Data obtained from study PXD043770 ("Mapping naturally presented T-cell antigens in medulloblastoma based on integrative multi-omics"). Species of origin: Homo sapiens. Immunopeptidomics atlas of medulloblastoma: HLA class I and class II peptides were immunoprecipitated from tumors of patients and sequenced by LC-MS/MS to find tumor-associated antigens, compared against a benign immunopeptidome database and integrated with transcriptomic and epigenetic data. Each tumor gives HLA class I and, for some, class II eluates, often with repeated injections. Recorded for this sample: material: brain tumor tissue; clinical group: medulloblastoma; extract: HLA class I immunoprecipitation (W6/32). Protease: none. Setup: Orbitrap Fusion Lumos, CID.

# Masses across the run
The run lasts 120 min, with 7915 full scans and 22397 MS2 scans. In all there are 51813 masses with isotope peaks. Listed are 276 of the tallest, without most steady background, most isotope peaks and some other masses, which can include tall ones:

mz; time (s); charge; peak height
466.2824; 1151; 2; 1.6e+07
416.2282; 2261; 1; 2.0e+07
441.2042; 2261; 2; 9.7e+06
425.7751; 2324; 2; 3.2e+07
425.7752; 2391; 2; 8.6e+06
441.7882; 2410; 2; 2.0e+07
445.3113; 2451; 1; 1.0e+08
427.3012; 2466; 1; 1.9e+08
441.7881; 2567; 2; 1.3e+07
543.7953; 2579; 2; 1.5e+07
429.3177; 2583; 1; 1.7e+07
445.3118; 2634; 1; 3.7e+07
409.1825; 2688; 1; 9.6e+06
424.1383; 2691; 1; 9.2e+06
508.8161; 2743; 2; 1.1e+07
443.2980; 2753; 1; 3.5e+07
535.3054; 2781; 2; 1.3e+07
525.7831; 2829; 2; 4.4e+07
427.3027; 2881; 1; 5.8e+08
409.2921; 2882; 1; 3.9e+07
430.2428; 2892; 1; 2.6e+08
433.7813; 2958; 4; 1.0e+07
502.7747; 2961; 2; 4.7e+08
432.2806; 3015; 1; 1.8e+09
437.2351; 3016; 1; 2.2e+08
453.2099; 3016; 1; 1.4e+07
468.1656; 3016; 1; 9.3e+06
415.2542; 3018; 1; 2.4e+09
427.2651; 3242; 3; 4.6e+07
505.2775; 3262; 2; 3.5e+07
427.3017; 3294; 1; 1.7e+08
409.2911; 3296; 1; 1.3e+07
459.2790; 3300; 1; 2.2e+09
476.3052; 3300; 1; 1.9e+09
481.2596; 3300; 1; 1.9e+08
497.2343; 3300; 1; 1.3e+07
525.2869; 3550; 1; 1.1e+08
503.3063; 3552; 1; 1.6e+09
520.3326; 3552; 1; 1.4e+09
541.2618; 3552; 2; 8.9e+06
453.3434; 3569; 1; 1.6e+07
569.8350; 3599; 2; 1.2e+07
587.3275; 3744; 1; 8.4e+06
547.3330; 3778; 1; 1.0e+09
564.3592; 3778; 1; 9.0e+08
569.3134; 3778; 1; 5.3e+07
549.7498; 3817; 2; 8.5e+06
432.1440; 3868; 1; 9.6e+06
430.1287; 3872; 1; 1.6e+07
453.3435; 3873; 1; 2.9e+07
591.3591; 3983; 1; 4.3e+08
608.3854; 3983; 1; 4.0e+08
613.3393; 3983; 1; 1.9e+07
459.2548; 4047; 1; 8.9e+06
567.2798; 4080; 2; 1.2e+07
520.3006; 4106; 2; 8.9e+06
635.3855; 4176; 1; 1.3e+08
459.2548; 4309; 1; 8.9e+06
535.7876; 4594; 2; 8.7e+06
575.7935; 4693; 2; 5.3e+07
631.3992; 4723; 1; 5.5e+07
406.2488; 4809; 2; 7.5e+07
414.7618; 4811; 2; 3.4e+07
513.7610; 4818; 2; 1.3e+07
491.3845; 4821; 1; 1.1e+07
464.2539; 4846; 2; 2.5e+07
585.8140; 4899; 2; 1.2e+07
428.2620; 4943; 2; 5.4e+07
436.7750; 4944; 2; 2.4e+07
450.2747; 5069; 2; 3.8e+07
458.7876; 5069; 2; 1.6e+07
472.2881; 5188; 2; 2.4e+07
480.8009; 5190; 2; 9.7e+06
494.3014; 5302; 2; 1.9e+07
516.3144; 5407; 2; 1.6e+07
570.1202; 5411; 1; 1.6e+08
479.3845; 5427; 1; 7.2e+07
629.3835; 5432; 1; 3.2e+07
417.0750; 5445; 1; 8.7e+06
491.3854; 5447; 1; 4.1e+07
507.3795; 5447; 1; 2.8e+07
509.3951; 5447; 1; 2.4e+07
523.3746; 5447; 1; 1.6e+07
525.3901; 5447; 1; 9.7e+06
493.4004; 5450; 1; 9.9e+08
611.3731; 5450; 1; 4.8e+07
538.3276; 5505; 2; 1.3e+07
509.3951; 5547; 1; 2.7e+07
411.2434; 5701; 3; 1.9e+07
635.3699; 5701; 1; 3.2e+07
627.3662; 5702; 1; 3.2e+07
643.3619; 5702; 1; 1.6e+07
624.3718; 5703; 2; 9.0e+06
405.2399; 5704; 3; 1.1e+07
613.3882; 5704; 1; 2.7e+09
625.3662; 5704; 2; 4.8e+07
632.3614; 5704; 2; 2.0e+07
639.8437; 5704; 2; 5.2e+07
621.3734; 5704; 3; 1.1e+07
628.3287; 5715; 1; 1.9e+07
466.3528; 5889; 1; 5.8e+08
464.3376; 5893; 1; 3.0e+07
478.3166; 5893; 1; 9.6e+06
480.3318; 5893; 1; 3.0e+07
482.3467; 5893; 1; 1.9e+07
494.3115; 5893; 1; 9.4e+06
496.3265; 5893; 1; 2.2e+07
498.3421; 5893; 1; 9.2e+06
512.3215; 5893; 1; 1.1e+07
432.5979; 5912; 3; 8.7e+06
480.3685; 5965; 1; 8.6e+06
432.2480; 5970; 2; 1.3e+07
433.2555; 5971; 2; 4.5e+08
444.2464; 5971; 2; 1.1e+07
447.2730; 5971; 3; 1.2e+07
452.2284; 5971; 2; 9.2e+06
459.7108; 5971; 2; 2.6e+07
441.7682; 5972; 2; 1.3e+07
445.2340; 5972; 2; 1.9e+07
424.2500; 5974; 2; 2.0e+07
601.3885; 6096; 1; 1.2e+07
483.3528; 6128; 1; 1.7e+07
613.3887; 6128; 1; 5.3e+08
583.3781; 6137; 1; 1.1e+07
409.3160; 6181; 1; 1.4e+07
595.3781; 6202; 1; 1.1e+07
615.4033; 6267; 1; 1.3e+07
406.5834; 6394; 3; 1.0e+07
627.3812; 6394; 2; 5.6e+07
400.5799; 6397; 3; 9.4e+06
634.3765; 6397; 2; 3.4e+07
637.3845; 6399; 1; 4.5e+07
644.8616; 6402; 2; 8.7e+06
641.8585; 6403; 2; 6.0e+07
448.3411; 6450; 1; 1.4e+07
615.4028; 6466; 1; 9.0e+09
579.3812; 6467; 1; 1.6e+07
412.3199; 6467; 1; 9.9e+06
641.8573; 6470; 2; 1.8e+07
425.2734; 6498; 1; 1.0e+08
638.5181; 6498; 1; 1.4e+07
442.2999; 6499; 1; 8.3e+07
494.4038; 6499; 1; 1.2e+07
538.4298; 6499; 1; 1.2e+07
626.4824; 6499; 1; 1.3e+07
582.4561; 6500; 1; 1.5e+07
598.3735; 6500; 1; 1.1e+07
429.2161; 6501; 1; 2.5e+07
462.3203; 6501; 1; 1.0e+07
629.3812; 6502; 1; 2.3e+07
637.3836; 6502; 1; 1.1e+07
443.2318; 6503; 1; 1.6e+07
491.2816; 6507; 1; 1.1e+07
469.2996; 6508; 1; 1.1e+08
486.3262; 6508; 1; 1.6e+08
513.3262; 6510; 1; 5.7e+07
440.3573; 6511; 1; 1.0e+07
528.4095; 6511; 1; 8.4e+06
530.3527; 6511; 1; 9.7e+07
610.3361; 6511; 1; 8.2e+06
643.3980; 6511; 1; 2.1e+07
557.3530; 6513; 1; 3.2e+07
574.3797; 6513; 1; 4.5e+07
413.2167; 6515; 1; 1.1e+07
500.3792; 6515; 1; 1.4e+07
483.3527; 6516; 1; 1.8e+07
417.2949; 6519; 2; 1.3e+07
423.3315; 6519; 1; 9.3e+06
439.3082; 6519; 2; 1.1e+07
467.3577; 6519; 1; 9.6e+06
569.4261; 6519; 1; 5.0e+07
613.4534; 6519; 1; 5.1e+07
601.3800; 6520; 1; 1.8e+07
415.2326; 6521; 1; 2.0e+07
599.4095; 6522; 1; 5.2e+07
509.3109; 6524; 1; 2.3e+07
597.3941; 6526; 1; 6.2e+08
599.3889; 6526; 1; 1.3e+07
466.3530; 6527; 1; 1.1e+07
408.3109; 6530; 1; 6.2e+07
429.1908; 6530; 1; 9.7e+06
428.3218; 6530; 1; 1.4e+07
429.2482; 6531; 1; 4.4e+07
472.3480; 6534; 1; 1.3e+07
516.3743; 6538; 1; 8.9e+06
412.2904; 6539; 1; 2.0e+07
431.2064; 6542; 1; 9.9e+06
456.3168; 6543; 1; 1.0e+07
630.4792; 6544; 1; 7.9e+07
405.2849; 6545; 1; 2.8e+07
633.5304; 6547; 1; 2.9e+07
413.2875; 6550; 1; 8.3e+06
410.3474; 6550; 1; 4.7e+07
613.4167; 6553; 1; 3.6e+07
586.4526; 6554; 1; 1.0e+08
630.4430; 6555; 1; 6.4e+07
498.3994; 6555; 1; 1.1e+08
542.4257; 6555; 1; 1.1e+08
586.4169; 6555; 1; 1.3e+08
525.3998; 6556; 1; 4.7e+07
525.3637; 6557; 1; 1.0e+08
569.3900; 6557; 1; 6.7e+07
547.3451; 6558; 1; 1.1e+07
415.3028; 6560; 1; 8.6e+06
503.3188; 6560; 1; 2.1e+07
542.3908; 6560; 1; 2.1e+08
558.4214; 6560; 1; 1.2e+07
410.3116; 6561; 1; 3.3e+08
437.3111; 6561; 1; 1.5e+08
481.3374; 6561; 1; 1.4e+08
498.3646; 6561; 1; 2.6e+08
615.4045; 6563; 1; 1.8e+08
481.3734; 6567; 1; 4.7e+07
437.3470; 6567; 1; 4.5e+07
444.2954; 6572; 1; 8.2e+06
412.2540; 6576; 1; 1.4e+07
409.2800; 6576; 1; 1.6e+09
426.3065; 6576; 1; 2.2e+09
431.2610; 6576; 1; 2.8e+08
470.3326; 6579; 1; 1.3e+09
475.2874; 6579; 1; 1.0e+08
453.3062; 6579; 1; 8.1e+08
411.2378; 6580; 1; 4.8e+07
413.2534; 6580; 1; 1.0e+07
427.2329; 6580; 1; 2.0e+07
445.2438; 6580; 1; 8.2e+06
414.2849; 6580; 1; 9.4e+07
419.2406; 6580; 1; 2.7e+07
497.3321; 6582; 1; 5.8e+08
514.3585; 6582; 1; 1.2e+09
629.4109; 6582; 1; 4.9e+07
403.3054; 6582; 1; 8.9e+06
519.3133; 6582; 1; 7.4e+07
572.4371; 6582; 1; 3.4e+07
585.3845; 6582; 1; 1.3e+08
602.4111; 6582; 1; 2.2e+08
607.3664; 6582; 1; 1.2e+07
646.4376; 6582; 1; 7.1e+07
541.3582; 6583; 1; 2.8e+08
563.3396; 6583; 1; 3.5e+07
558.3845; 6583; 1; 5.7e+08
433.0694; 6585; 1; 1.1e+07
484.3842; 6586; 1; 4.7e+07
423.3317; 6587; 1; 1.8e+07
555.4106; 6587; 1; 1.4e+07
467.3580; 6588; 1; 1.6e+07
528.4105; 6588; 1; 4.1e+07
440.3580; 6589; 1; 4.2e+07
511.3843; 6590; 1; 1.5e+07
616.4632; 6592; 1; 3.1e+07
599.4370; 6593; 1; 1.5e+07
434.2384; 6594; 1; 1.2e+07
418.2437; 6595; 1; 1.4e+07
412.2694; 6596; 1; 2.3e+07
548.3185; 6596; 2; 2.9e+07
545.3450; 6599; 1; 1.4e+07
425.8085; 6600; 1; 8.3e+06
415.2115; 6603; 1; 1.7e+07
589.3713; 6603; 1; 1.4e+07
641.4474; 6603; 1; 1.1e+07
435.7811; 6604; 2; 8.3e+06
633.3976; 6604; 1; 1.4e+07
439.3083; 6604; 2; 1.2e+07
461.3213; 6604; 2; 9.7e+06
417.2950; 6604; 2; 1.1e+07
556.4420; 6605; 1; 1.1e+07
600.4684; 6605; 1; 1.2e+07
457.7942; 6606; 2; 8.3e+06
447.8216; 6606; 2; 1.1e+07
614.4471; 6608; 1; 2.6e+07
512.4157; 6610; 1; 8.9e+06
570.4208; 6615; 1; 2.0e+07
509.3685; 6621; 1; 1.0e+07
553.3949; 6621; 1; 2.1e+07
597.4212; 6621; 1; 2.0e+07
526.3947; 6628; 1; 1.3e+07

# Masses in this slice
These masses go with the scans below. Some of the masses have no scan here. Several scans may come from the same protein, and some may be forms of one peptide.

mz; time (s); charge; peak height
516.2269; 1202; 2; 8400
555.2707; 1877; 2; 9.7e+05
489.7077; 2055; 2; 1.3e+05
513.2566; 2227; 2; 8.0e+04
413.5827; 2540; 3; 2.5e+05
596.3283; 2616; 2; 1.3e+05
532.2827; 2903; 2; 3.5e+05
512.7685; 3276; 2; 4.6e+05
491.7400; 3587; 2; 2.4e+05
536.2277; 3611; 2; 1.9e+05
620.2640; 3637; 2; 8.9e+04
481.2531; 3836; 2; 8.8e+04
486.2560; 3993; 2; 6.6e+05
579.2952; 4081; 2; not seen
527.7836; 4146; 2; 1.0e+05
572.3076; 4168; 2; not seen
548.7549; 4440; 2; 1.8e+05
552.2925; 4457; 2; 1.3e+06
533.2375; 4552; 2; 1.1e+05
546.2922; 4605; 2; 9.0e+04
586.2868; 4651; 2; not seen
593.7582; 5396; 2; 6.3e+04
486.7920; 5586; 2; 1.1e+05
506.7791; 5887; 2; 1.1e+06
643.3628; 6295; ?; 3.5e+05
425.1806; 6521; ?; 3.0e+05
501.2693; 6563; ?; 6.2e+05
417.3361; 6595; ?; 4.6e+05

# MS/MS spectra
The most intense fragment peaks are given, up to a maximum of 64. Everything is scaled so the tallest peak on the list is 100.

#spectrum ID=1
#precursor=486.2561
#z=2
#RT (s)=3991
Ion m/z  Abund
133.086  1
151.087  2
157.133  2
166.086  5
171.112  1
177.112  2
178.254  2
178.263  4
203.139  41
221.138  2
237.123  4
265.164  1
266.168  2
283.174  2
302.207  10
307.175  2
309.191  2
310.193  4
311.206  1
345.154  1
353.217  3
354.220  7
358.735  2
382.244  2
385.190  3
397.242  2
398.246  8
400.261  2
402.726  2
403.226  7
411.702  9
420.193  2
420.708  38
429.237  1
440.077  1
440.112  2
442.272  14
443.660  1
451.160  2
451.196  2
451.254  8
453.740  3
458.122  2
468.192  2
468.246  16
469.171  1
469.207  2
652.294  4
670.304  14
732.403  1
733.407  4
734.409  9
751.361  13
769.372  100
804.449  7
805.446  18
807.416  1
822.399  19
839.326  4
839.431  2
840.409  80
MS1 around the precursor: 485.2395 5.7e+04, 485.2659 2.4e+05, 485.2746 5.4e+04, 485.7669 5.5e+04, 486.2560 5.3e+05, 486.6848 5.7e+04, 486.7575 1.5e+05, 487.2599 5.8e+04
Fragment ions:
- 203.14: y2 +AL
- 302.21: y3 +V
- 670.30: b6
- 769.37: b7 +V
- 840.41: b8 +A
- 652.29: b6-H2O
- 751.36: b7-H2O
- 822.40: b8-H2O
- 171.11: internal-VA
Possible identities:
- EPDTNLVAL [0.90]

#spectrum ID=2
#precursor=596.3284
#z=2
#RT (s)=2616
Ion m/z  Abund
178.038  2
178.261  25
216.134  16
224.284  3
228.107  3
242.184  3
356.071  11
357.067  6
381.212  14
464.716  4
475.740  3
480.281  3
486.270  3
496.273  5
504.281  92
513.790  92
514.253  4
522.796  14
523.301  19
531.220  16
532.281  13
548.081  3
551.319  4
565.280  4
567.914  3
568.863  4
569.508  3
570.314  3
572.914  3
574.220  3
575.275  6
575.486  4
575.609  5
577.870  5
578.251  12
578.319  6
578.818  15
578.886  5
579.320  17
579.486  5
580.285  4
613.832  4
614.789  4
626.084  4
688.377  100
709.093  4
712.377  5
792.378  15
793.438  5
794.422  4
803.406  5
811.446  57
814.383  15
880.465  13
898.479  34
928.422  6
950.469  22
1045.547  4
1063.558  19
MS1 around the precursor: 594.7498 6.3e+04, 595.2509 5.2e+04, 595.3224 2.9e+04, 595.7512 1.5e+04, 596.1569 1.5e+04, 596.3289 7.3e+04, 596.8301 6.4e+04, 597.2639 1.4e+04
Fragment ions:
- 381.21: y3 +SKF
- 480.28: y4 +V
- 551.32: y5 +A
- 688.38: y6 +H
- 803.41: y7 +D
- 950.47: y8 +F
- 475.74: y8 2+
- 1063.56: y9 +L
- 532.28: y9 2+
- 242.18: b2 +KL
- 504.28: b4 +FD
- 712.38: b6 +HA
- 811.45: b7 +V
- 898.48: b8 +S
- 513.79: b9 2+ +K
- 1045.55: y9-H2O
- 486.27: b4-H2O
- 793.44: b7-H2O
- 794.42: b7-NH3
- 880.47: b8-H2O
- 216.13: internal-SK
Possible identities:
- KLFDHAVSKF [0.99]

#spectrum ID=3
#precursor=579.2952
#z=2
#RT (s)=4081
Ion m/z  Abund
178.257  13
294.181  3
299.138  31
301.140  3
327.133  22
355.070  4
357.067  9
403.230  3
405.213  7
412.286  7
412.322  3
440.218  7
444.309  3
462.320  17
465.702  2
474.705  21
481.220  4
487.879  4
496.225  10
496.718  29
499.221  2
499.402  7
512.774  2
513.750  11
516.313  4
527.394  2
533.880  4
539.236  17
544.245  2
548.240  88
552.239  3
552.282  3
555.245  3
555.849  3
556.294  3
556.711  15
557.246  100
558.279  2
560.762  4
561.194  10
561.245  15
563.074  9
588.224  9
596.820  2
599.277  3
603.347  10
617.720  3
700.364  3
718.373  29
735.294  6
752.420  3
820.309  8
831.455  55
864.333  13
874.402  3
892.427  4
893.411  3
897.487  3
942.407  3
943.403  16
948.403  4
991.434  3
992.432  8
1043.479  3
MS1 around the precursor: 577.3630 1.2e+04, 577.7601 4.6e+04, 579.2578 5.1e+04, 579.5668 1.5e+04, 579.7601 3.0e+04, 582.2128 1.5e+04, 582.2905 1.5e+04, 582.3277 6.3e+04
Fragment ions:
- 403.23: y3 +DRI
- 516.31: y4 +L
- 603.35: y5 +S
- 718.37: y6 +D
- 831.46: y7 +L
- 327.13: b2 +YY
- 440.22: b3 +L
- 555.25: b4 +D
- 513.75: b8 2+
- 700.36: y6-H2O
- 299.14: a2
Possible identities:
- YYLDSLDRI [0.99]

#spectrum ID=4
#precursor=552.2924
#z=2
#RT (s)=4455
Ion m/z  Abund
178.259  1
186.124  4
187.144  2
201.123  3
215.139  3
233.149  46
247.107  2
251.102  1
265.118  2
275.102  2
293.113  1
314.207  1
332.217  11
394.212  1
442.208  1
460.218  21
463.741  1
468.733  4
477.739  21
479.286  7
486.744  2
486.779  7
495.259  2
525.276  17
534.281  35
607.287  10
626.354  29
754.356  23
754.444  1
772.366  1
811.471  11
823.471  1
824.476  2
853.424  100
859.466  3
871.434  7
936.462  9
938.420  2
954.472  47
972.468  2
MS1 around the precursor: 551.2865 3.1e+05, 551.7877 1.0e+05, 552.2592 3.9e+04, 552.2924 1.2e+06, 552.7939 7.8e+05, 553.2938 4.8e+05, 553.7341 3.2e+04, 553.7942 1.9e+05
Fragment ions:
- 233.15: y2 +TL
- 332.22: y3 +V
- 479.29: y4 +F
- 626.35: y5 +F
- 754.44: y6 +K
- 811.47: y7 +G
- 293.11: b2 +EY
- 772.37: b6
- 871.43: b7 +V
- 486.74: b8 2+ +T
- 215.14: y2-H2O
- 314.21: y3-H2O
- 275.10: b2-H2O
- 460.22: b4-H2O
- 607.29: b5-H2O
- 754.36: b6-H2O
- 853.42: b7-H2O
- 954.47: b8-H2O
- 477.74: b8-H2O 2+
- 265.12: a2
- 186.12: internal-GK
- 201.12: internal-VT
- 394.21: internal-FFV
- 495.26: internal-FFVT
Possible identities:
- EYGKFFVTL [0.99]

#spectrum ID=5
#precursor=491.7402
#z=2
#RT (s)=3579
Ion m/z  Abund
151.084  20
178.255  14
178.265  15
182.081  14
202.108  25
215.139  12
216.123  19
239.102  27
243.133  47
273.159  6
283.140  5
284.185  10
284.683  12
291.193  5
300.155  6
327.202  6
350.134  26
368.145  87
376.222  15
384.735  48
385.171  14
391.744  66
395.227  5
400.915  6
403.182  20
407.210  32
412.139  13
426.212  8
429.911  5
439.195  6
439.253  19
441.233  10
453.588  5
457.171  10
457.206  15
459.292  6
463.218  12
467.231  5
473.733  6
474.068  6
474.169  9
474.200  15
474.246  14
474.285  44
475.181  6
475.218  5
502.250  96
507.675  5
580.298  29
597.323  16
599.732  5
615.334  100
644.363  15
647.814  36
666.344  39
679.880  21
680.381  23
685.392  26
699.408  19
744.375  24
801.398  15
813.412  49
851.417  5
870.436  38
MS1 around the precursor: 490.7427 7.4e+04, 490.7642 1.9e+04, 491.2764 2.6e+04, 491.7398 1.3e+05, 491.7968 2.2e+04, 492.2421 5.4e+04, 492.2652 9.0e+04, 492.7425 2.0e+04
Fragment ions:
- 182.08: y1 +Y
- 239.10: y2 +G
- 368.15: y3 +E
- 580.30: y5 +VI
- 403.18: b4
- 502.25: b5 +V
- 615.33: b6 +I
- 744.38: b7 +E
- 801.40: b8 +G
- 350.13: y3-H2O
- 463.22: y4-H2O
- 385.17: b4-H2O
- 597.32: b6-H2O
- 300.16: internal-IEG
Possible identities:
- SVSEVIEGY [0.99]

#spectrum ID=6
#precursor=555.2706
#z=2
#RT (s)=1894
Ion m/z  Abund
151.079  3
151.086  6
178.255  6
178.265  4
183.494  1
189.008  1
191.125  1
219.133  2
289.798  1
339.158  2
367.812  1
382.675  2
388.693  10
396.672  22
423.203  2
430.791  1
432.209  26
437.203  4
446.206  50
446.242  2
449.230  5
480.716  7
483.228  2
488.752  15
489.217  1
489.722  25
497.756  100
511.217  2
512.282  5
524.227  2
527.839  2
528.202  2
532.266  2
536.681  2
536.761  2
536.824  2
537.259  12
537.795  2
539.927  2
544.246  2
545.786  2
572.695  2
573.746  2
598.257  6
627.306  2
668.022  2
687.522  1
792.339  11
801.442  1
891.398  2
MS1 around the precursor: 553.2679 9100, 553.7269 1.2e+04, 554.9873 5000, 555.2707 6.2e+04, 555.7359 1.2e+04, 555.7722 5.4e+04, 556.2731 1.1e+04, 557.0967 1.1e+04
Fragment ions:
- 219.13: y2 +SL
- 512.28: y5 +GHV
- 627.31: y6 +D
- 449.23: y8 2+ +NR
- 497.76: y9 2+ +P
- 483.23: b4
- 598.26: b5 +D
- 792.34: b7 +GH
- 396.67: b7 2+
- 891.40: b8 +V
- 446.21: b8 2+
- 489.72: b9 2+ +S
- 488.75: y9-H2O 2+
- 437.20: b8-H2O 2+
- 480.72: b9-H2O 2+
Possible identities:
- DPNRDGHVSL [0.99]

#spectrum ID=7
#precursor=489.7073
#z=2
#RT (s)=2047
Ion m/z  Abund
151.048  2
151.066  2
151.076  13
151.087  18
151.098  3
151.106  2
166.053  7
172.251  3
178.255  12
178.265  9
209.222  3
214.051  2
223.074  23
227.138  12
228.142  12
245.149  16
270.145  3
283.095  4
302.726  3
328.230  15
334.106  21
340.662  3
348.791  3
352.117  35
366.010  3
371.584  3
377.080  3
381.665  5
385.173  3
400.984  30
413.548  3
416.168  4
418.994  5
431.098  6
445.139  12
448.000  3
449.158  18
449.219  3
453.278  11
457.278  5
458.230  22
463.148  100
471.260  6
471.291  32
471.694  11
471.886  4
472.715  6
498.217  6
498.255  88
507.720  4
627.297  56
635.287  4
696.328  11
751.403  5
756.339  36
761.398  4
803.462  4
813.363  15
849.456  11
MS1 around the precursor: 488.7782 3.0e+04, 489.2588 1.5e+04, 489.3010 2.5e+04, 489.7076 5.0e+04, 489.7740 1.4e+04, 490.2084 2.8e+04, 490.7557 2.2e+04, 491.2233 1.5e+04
Fragment ions:
- 166.05: y1 +M(+15.99)
- 223.07: y2 +G
- 352.12: y3 +E
- 270.15: b3 +APT
- 385.17: b4 +D
- 498.26: b5 +I
- 627.30: b6 +E
- 756.34: b7 +E
- 813.36: b8 +G
- 334.11: y3-H2O
- 463.15: y4-H2O
- 151.09: b2-H2O
Possible identities:
- APTDIEEGM(+15.99) [0.99]

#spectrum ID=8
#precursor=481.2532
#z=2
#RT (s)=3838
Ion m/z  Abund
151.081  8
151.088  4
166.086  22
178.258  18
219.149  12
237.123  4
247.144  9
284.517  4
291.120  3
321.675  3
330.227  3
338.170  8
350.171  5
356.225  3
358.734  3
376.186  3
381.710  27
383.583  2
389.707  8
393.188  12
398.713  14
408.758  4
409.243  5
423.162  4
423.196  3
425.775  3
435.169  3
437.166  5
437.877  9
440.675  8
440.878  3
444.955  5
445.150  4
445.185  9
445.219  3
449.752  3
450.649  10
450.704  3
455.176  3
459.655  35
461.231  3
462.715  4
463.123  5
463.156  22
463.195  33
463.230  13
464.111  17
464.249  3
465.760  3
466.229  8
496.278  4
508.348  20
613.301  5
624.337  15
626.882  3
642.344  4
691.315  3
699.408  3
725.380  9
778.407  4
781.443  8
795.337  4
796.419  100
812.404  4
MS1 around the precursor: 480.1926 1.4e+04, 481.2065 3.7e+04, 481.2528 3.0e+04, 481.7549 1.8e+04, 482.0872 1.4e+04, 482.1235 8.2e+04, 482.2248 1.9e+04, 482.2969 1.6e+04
Fragment ions:
- 166.09: y1 +F
- 237.12: y2 +A
- 338.17: y3 +T
- 466.23: y4 +Q
- 496.28: b5
- 624.34: b6 +Q
- 725.38: b7 +T
- 796.42: b8 +A
- 778.41: b8-H2O
Possible identities:
- LPADVQTAF [0.99]

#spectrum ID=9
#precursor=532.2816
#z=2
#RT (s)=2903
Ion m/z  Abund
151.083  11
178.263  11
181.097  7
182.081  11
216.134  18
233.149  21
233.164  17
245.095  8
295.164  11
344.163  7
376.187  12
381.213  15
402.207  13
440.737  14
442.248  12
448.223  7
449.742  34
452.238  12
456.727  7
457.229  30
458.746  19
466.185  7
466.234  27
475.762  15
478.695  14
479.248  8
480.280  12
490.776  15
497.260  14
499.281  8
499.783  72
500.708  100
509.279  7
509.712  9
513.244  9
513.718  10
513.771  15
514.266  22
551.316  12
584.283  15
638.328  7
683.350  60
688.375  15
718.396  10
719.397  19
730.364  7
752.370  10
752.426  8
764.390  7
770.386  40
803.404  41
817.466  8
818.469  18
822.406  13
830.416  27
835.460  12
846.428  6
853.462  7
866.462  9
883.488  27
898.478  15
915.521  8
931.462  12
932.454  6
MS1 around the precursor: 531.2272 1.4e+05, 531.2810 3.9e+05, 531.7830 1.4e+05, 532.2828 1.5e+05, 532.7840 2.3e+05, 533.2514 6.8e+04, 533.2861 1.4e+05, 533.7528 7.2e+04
Relative to scan 2, this peptide measures about 128.09 Da lighter. Shared peaks include that scan's y3, y4, y5, y6 and y7. Shifted by that mass, divided by the ion's charge: that scan's b4 to 376.19 (b3 here), b6 to 584.28 (b5 here), b7 to 683.35 (b6 here), b8 to 770.39 (b7 here), b9 2+ to 449.74 (b8 2+ here).
Fragment ions:
- 381.21: y3 +SKF
- 480.28: y4 +V
- 551.32: y5 +A
- 688.38: y6 +H
- 803.40: y7 +D
- 402.21: y7 2+
- 376.19: b3 +LFD
- 513.24: b4 +H
- 584.28: b5 +A
- 683.35: b6 +V
- 770.39: b7 +S
- 898.48: b8 +K
- 449.74: b8 2+
- 932.45: y8-H2O
- 752.37: b7-H2O
- 440.74: b8-H2O 2+
- 233.16: a2
Possible identities:
- LFDHAVSKF [0.99]

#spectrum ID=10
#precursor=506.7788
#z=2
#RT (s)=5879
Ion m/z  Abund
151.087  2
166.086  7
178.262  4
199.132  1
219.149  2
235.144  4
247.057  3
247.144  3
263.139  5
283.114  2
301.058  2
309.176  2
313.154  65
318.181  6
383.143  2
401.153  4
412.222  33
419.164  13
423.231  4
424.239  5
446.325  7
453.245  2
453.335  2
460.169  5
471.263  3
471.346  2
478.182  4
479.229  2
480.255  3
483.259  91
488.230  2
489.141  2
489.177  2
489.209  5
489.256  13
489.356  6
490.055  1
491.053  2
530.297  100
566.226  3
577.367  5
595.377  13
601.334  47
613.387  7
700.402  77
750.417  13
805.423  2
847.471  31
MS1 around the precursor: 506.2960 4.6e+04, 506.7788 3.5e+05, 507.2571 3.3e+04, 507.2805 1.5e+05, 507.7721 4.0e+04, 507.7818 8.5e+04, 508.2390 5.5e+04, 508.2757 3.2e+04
Fragment ions:
- 166.09: y1 +F
- 313.15: y2 +F
- 412.22: y3 +V
- 483.26: y4 +A
- 750.42: y7 +PGI
- 263.14: b2 +VY
- 530.30: b5 +PGI
- 601.33: b6 +A
- 700.40: b7 +V
- 847.47: b8 +F
- 235.14: a2
- 219.15: internal-VF-CO
- 247.14: internal-VF
- 318.18: internal-AVF
Possible identities:
- VYPGIAVFF [0.75]
- VYPGLAVFF [0.25]
The I/L forms fit the peaks equally well.

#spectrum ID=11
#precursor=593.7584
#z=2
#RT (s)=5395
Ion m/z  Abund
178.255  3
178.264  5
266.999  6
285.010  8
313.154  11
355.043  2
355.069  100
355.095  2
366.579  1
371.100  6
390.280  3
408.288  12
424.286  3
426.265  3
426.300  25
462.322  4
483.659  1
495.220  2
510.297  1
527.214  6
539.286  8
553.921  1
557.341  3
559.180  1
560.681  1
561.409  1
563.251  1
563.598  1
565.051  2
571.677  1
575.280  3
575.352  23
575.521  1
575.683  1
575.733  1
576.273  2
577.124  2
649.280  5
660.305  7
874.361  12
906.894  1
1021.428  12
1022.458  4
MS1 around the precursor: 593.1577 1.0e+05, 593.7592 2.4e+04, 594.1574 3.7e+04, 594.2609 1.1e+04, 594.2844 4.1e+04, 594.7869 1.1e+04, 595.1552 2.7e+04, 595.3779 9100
Fragment ions:
- 313.15: y2 +FF
- 563.25: y4 +SY
- 660.31: y5 +P
- 527.21: b4
- 874.36: b7 +PSY
- 1021.43: b8 +F
Possible identities:
- FYTDPSYFF [0.99]

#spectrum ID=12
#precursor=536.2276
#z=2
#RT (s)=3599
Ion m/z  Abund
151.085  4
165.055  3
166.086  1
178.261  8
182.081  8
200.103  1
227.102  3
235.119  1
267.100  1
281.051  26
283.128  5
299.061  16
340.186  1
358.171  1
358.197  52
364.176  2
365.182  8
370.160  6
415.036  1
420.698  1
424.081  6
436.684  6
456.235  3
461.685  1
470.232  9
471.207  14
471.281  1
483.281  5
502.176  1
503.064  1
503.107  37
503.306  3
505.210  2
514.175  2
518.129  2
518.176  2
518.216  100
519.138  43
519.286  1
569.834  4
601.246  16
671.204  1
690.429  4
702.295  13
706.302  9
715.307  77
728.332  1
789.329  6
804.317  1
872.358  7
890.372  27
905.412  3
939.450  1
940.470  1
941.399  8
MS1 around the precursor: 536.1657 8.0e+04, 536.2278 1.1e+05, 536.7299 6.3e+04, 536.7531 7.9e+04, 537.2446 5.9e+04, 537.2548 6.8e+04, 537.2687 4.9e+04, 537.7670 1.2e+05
Fragment ions:
- 182.08: y1 +Y
- 283.13: y2 +T
- 370.16: y3 +S
- 702.30: b6
- 789.33: b7 +S
- 890.37: b8 +T
- 872.36: b8-H2O
Possible identities:
- QDETDLSTY [0.50]

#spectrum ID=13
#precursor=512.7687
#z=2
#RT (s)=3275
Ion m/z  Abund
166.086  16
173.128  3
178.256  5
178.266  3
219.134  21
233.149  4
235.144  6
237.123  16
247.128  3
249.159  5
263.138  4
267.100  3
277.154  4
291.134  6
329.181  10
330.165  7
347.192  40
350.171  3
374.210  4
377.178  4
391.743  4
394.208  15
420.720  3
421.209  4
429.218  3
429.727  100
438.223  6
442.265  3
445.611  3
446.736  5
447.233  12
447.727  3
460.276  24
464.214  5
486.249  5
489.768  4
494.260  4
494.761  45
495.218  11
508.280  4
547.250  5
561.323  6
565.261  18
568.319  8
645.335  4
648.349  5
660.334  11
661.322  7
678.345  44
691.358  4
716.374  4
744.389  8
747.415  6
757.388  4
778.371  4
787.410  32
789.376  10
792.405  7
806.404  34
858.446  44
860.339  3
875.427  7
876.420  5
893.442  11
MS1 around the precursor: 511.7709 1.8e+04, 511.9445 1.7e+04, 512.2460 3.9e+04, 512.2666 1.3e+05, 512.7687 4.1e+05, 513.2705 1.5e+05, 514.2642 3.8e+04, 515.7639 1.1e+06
Fragment ions:
- 219.13: y2 +SI
- 347.19: y3 +Q
- 460.28: y4 +I
- 561.32: y5 +T
- 263.14: b2 +VY
- 350.17: b3 +S
- 464.21: b4 +N
- 565.26: b5 +T
- 678.35: b6 +I
- 806.40: b7 +Q
- 893.44: b8 +S
- 329.18: y3-H2O
- 330.17: y3-NH3
- 442.27: y4-H2O
- 744.39: y7-H2O
- 547.25: b5-H2O
- 660.33: b6-H2O
- 661.32: b6-NH3
- 789.38: b7-NH3
- 875.43: b8-H2O
- 235.14: a2
Possible identities:
- VYSNTIQSI [0.50]
- VYSNTIQSL [0.50]
The I/L forms fit the peaks equally well.

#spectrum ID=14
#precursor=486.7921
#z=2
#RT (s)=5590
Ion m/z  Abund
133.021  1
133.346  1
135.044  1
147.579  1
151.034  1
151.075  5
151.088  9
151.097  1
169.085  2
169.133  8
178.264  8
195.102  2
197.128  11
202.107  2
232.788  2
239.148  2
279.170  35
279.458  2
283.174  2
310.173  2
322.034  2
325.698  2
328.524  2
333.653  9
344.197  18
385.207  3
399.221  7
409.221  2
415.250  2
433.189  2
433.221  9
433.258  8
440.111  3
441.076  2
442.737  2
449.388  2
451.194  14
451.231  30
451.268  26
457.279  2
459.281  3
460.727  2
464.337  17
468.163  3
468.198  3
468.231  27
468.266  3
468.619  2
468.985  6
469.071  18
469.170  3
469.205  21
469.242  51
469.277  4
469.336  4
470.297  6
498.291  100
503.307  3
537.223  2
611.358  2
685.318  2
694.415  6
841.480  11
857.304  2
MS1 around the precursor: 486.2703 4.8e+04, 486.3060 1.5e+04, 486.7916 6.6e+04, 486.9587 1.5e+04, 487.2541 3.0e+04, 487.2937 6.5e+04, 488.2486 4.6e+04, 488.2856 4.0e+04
Fragment ions:
- 279.17: y2 +FL
- 385.21: b4
- 498.29: b5 +I
- 694.42: b7 +PV
- 841.48: b8 +F
- 457.28: y4-H2O
- 470.30: a5
- 344.20: internal-PVF
- 399.22: internal-VDAI
Possible identities:
- VVDAIPVFL [0.90]

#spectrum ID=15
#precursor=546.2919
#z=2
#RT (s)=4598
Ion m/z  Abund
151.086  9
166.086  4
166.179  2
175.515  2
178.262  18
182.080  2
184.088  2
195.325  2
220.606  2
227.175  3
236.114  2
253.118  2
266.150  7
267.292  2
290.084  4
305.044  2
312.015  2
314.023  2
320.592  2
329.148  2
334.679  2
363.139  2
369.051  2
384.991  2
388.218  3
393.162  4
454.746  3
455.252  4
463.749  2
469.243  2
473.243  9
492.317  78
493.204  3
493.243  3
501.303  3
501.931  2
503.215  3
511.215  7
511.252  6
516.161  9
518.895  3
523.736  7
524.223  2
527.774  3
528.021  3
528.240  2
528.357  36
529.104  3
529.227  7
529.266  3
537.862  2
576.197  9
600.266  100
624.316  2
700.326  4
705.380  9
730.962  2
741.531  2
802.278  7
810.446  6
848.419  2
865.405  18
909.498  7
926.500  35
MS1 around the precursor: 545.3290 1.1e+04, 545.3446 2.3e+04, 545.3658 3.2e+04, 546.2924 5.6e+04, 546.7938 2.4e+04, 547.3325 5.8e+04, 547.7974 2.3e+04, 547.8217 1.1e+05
Fragment ions:
- 166.09: y1 +F
- 329.15: y2 +Y
- 503.22: y4 +SS
- 600.27: y5 +P
- 865.41: y8 +PPA
- 227.18: b2 +IL
- 492.32: b5 +PPA
- 926.50: b9
- 266.15: internal-PPA
Possible identities:
- ILPPAPSSYF [0.99]

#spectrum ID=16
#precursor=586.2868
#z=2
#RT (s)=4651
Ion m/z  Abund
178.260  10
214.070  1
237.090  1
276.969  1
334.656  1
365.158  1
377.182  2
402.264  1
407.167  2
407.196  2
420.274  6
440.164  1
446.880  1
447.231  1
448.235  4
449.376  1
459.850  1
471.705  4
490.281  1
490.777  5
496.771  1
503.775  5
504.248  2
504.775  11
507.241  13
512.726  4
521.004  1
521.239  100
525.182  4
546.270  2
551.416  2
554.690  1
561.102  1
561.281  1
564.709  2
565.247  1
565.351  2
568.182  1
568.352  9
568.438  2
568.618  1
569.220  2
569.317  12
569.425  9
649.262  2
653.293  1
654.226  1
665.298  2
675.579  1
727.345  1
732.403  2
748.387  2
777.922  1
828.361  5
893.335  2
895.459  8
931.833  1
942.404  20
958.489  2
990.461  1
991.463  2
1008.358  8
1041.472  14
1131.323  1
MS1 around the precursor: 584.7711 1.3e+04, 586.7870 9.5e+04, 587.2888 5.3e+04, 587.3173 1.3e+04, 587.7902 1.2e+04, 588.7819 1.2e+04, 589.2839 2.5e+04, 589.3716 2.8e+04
Fragment ions: none made
Possible identities: no peptide assigned

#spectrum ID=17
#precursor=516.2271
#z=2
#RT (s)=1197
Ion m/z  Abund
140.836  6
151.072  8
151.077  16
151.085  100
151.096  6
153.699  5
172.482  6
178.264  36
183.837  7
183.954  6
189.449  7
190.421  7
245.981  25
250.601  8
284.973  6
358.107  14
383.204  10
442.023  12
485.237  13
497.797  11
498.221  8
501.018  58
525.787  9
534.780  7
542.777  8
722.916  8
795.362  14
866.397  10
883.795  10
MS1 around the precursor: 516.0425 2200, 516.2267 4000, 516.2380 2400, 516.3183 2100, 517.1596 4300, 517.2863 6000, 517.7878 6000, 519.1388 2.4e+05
Fragment ions:
- 383.20: b3 +RPE
- 795.36: b7
- 866.40: b8 +A
Possible identities:
- RPEPEGEAM(+15.99) [0.90]

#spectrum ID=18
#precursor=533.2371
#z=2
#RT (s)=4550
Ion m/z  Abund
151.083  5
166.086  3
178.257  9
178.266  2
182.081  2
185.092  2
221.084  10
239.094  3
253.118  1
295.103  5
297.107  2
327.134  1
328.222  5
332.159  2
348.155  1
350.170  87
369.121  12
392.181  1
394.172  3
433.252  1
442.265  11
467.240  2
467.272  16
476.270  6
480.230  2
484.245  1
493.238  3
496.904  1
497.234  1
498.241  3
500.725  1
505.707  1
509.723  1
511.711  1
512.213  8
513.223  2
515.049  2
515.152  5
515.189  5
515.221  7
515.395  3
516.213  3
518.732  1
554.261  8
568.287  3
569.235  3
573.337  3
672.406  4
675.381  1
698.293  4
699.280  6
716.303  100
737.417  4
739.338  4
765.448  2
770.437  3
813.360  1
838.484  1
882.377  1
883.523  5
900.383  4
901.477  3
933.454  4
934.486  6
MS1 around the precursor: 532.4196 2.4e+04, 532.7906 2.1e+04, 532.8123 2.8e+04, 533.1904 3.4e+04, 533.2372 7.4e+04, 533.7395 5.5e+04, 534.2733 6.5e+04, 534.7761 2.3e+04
Fragment ions:
- 166.09: y1 +F
- 253.12: y2 +S
- 350.17: y3 +P
- 497.23: y4 +F
- 554.26: y5 +G
- 739.34: y7 +GQ
- 327.13: b2 +YY
- 512.21: b4 +GQ
- 569.24: b5 +G
- 716.30: b6 +F
- 813.36: b7 +P
- 900.38: b8 +S
- 332.16: y3-H2O
- 698.29: b6-H2O
- 699.28: b6-NH3
- 882.38: b8-H2O
- 185.09: internal-PS
Possible identities:
- YYGQGFPSF [0.99]
Probably mixed in: IFIAQVNNF/2 at m/z 533.29, with y3 394.17, y4 493.24, b5 573.34, b6 672.41

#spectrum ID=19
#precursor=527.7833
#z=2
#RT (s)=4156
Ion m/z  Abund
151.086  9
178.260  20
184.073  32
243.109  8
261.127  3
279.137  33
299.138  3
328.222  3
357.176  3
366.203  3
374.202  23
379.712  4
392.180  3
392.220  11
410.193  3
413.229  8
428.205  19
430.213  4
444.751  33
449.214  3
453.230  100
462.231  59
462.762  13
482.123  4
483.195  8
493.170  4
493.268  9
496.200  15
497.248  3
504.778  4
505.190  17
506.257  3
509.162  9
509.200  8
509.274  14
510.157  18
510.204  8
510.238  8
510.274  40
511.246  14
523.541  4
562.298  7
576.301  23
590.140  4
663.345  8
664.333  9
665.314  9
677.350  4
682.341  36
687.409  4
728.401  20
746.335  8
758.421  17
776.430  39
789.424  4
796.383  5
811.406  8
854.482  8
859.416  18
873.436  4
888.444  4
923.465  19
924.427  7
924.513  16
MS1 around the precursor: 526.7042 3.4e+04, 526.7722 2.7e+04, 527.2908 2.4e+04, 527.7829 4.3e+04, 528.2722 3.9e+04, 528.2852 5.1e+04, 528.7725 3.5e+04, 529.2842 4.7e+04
Fragment ions:
- 279.14: y2 +M(+15.99)L
- 392.22: y3 +I
- 493.27: y4 +T
- 449.21: b4
- 562.30: b5 +L
- 663.35: b6 +T
- 776.43: b7 +I
- 923.47: b8 +M(+15.99)
- 462.23: b8 2+
- 261.13: y2-H2O
- 328.22: y3-CH4SO
- 687.41: y6-H2O
- 758.42: b7-H2O
- 379.71: b7-H2O 2+
- 453.23: b8-H2O 2+
Possible identities:
- HPDVLTIM(+15.99)L [0.99]

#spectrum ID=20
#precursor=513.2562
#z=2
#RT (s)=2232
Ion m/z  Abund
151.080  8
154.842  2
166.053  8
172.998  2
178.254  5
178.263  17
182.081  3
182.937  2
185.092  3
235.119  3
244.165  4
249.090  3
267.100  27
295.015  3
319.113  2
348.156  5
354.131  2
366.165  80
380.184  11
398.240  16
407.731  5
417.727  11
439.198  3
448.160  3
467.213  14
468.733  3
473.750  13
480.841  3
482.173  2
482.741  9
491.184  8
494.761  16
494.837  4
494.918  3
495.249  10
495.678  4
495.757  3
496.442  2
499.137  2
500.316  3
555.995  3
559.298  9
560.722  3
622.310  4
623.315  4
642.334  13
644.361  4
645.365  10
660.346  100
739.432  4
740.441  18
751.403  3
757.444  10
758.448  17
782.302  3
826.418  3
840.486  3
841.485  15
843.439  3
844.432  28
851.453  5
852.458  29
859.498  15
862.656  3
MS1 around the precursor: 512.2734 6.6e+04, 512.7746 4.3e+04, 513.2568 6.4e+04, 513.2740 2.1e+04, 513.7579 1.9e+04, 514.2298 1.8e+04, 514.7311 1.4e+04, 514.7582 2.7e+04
Fragment ions:
- 182.08: y1 +Y
- 366.17: y3 +PS
- 467.21: y4 +T
- 235.12: b2 +HP
- 559.30: b5 +QPV
- 660.35: b6 +T
- 844.43: b8 +PS
- 348.16: y3-H2O
- 642.33: b6-H2O
- 826.42: b8-H2O
- 185.09: internal-PS
Possible identities:
- HPQPVTPSY [0.98]
Probably mixed in: TATKIEITM(+15.99)/2 at m/z 512.27, with y1 166.05, y2 267.10, y3 380.18, y5 622.31, b6 644.36, b7 757.44, y7 851.45

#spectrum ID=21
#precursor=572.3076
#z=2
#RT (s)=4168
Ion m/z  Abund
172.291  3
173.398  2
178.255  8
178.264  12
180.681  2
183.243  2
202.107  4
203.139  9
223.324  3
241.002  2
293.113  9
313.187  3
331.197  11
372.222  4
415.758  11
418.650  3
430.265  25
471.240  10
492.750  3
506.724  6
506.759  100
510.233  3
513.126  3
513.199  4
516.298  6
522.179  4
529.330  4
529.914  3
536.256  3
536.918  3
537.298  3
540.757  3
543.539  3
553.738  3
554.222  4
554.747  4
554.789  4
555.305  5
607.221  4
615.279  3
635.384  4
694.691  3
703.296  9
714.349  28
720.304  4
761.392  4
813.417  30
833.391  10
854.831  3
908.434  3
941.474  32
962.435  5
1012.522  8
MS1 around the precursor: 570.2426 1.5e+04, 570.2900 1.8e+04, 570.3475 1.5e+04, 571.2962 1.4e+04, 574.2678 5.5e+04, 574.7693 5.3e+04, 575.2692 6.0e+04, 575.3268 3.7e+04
Fragment ions:
- 203.14: y2 +AL
- 331.20: y3 +Q
- 430.27: y4 +V
- 529.33: y5 +V
- 615.28: b5
- 714.35: b6 +V
- 813.42: b7 +V
- 941.47: b8 +Q
- 313.19: y3-H2O
Possible identities:
- M(+15.99)PEQIVVQAL [0.99]

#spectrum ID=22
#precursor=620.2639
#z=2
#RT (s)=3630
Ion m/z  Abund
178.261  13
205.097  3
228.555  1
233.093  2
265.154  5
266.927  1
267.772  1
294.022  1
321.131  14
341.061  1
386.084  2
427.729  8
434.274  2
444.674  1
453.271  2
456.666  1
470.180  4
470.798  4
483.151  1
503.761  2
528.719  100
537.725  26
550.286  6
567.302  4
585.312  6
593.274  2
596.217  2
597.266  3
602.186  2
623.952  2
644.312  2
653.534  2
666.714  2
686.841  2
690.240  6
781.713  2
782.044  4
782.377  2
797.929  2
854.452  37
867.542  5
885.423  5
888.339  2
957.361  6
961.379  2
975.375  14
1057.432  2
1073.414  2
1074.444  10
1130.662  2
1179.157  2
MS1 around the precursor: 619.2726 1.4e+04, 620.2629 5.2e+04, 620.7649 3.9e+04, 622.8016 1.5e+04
Fragment ions:
- 265.15: y2 +VF
- 550.29: y5 +PTS
- 690.24: b6
- 888.34: b8 +PT
- 975.38: b9 +S
- 1074.44: b10 +V
- 957.36: b9-H2O
Possible identities:
- M(+15.99)PDSENPTSVF [0.90]

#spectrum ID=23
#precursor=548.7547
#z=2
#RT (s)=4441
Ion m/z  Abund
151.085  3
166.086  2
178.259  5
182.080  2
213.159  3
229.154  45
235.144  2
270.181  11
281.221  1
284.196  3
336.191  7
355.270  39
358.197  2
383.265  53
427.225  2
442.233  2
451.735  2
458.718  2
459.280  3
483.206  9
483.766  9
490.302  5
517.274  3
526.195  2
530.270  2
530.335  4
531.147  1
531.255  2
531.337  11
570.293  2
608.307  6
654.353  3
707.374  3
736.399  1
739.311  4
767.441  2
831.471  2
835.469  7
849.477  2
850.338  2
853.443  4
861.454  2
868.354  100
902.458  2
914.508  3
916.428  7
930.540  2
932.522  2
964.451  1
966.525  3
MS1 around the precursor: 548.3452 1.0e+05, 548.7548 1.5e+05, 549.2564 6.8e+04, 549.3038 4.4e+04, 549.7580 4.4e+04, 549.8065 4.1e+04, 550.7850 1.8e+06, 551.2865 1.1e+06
Fragment ions:
- 229.15: y2 +PL
- 358.20: y3 +E
- 739.31: b6
- 868.35: b7 +E
- 850.34: b7-H2O
Possible identities:
- M(+15.99)PFSPYEPL [0.60]
- M(+15.99)KGMTSSEPI [0.20]
More than one sequence is compatible with the scan.

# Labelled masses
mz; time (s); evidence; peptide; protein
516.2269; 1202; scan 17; RPEPEGEAM(+15.99); USP22
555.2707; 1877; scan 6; DPNRDGHVSL; SPTAN1
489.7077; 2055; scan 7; APTDIEEGM(+15.99); PSMC2
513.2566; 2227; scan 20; HPQPVTPSY; WASF3
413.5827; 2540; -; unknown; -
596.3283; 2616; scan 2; KLFDHAVSKF; ACSL4
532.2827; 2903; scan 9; LFDHAVSKF; ACSL4
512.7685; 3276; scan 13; VYSNTIQSI (I or L uncertain); GNAO1 (or a close relative)
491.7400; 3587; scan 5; SVSEVIEGY; CCT8
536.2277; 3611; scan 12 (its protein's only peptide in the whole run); QDETDLSTY (uncertain); PNPLA6, if the peptide is right (rests on one peptide)
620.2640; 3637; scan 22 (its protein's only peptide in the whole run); M(+15.99)PDSENPTSVF; S100PBP (rests on one peptide)
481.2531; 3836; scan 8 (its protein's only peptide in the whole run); LPADVQTAF; PEX6 (rests on one peptide)
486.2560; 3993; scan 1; EPDTNLVAL; AHSA1
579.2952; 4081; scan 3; YYLDSLDRI; GNAO1
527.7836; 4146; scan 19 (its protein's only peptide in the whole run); HPDVLTIM(+15.99)L; CLPB (rests on one peptide)
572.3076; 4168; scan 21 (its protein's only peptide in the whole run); M(+15.99)PEQIVVQAL; STAG1 (rests on one peptide)
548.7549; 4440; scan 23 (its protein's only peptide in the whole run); M(+15.99)PFSPYEPL (uncertain); CLU, if the peptide is right (rests on one peptide)
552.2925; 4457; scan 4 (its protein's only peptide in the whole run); EYGKFFVTL; ARHGAP17 (rests on one peptide)
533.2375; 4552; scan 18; YYGQGFPSF; DOCK2 (or a close relative)
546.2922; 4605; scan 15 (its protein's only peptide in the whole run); ILPPAPSSYF; NFIB (rests on one peptide)
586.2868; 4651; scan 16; unknown; -
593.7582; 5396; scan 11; FYTDPSYFF; WASF3 (or a close relative)
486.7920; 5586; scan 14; VVDAIPVFL; TRIP12
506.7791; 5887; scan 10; VYPGIAVFF (I or L uncertain); TMEM50A (or a close relative)
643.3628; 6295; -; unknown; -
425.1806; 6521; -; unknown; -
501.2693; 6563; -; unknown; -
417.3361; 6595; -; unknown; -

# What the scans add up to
- Scans 2 and 9: 2 peptides of Long-chain-fatty-acid--CoA ligase 4 (ACSL4, O60488). These scans cover residues 81-90 of its 711 residues.
- Scans 3 and 13: 2 peptides of Guanine nucleotide-binding protein G(o) subunit alpha (GNAO1, P09471). These scans cover residues 73-81 and 155-163 of its 354 residues. 1 of the peptides could also come from a close relative.
- Scans 11 and 20: 2 peptides of Actin-binding protein WASF3 (WASF3, Q9UPY6). These scans cover residues 150-158 and 259-267 of its 502 residues. 1 of the peptides could also come from a close relative.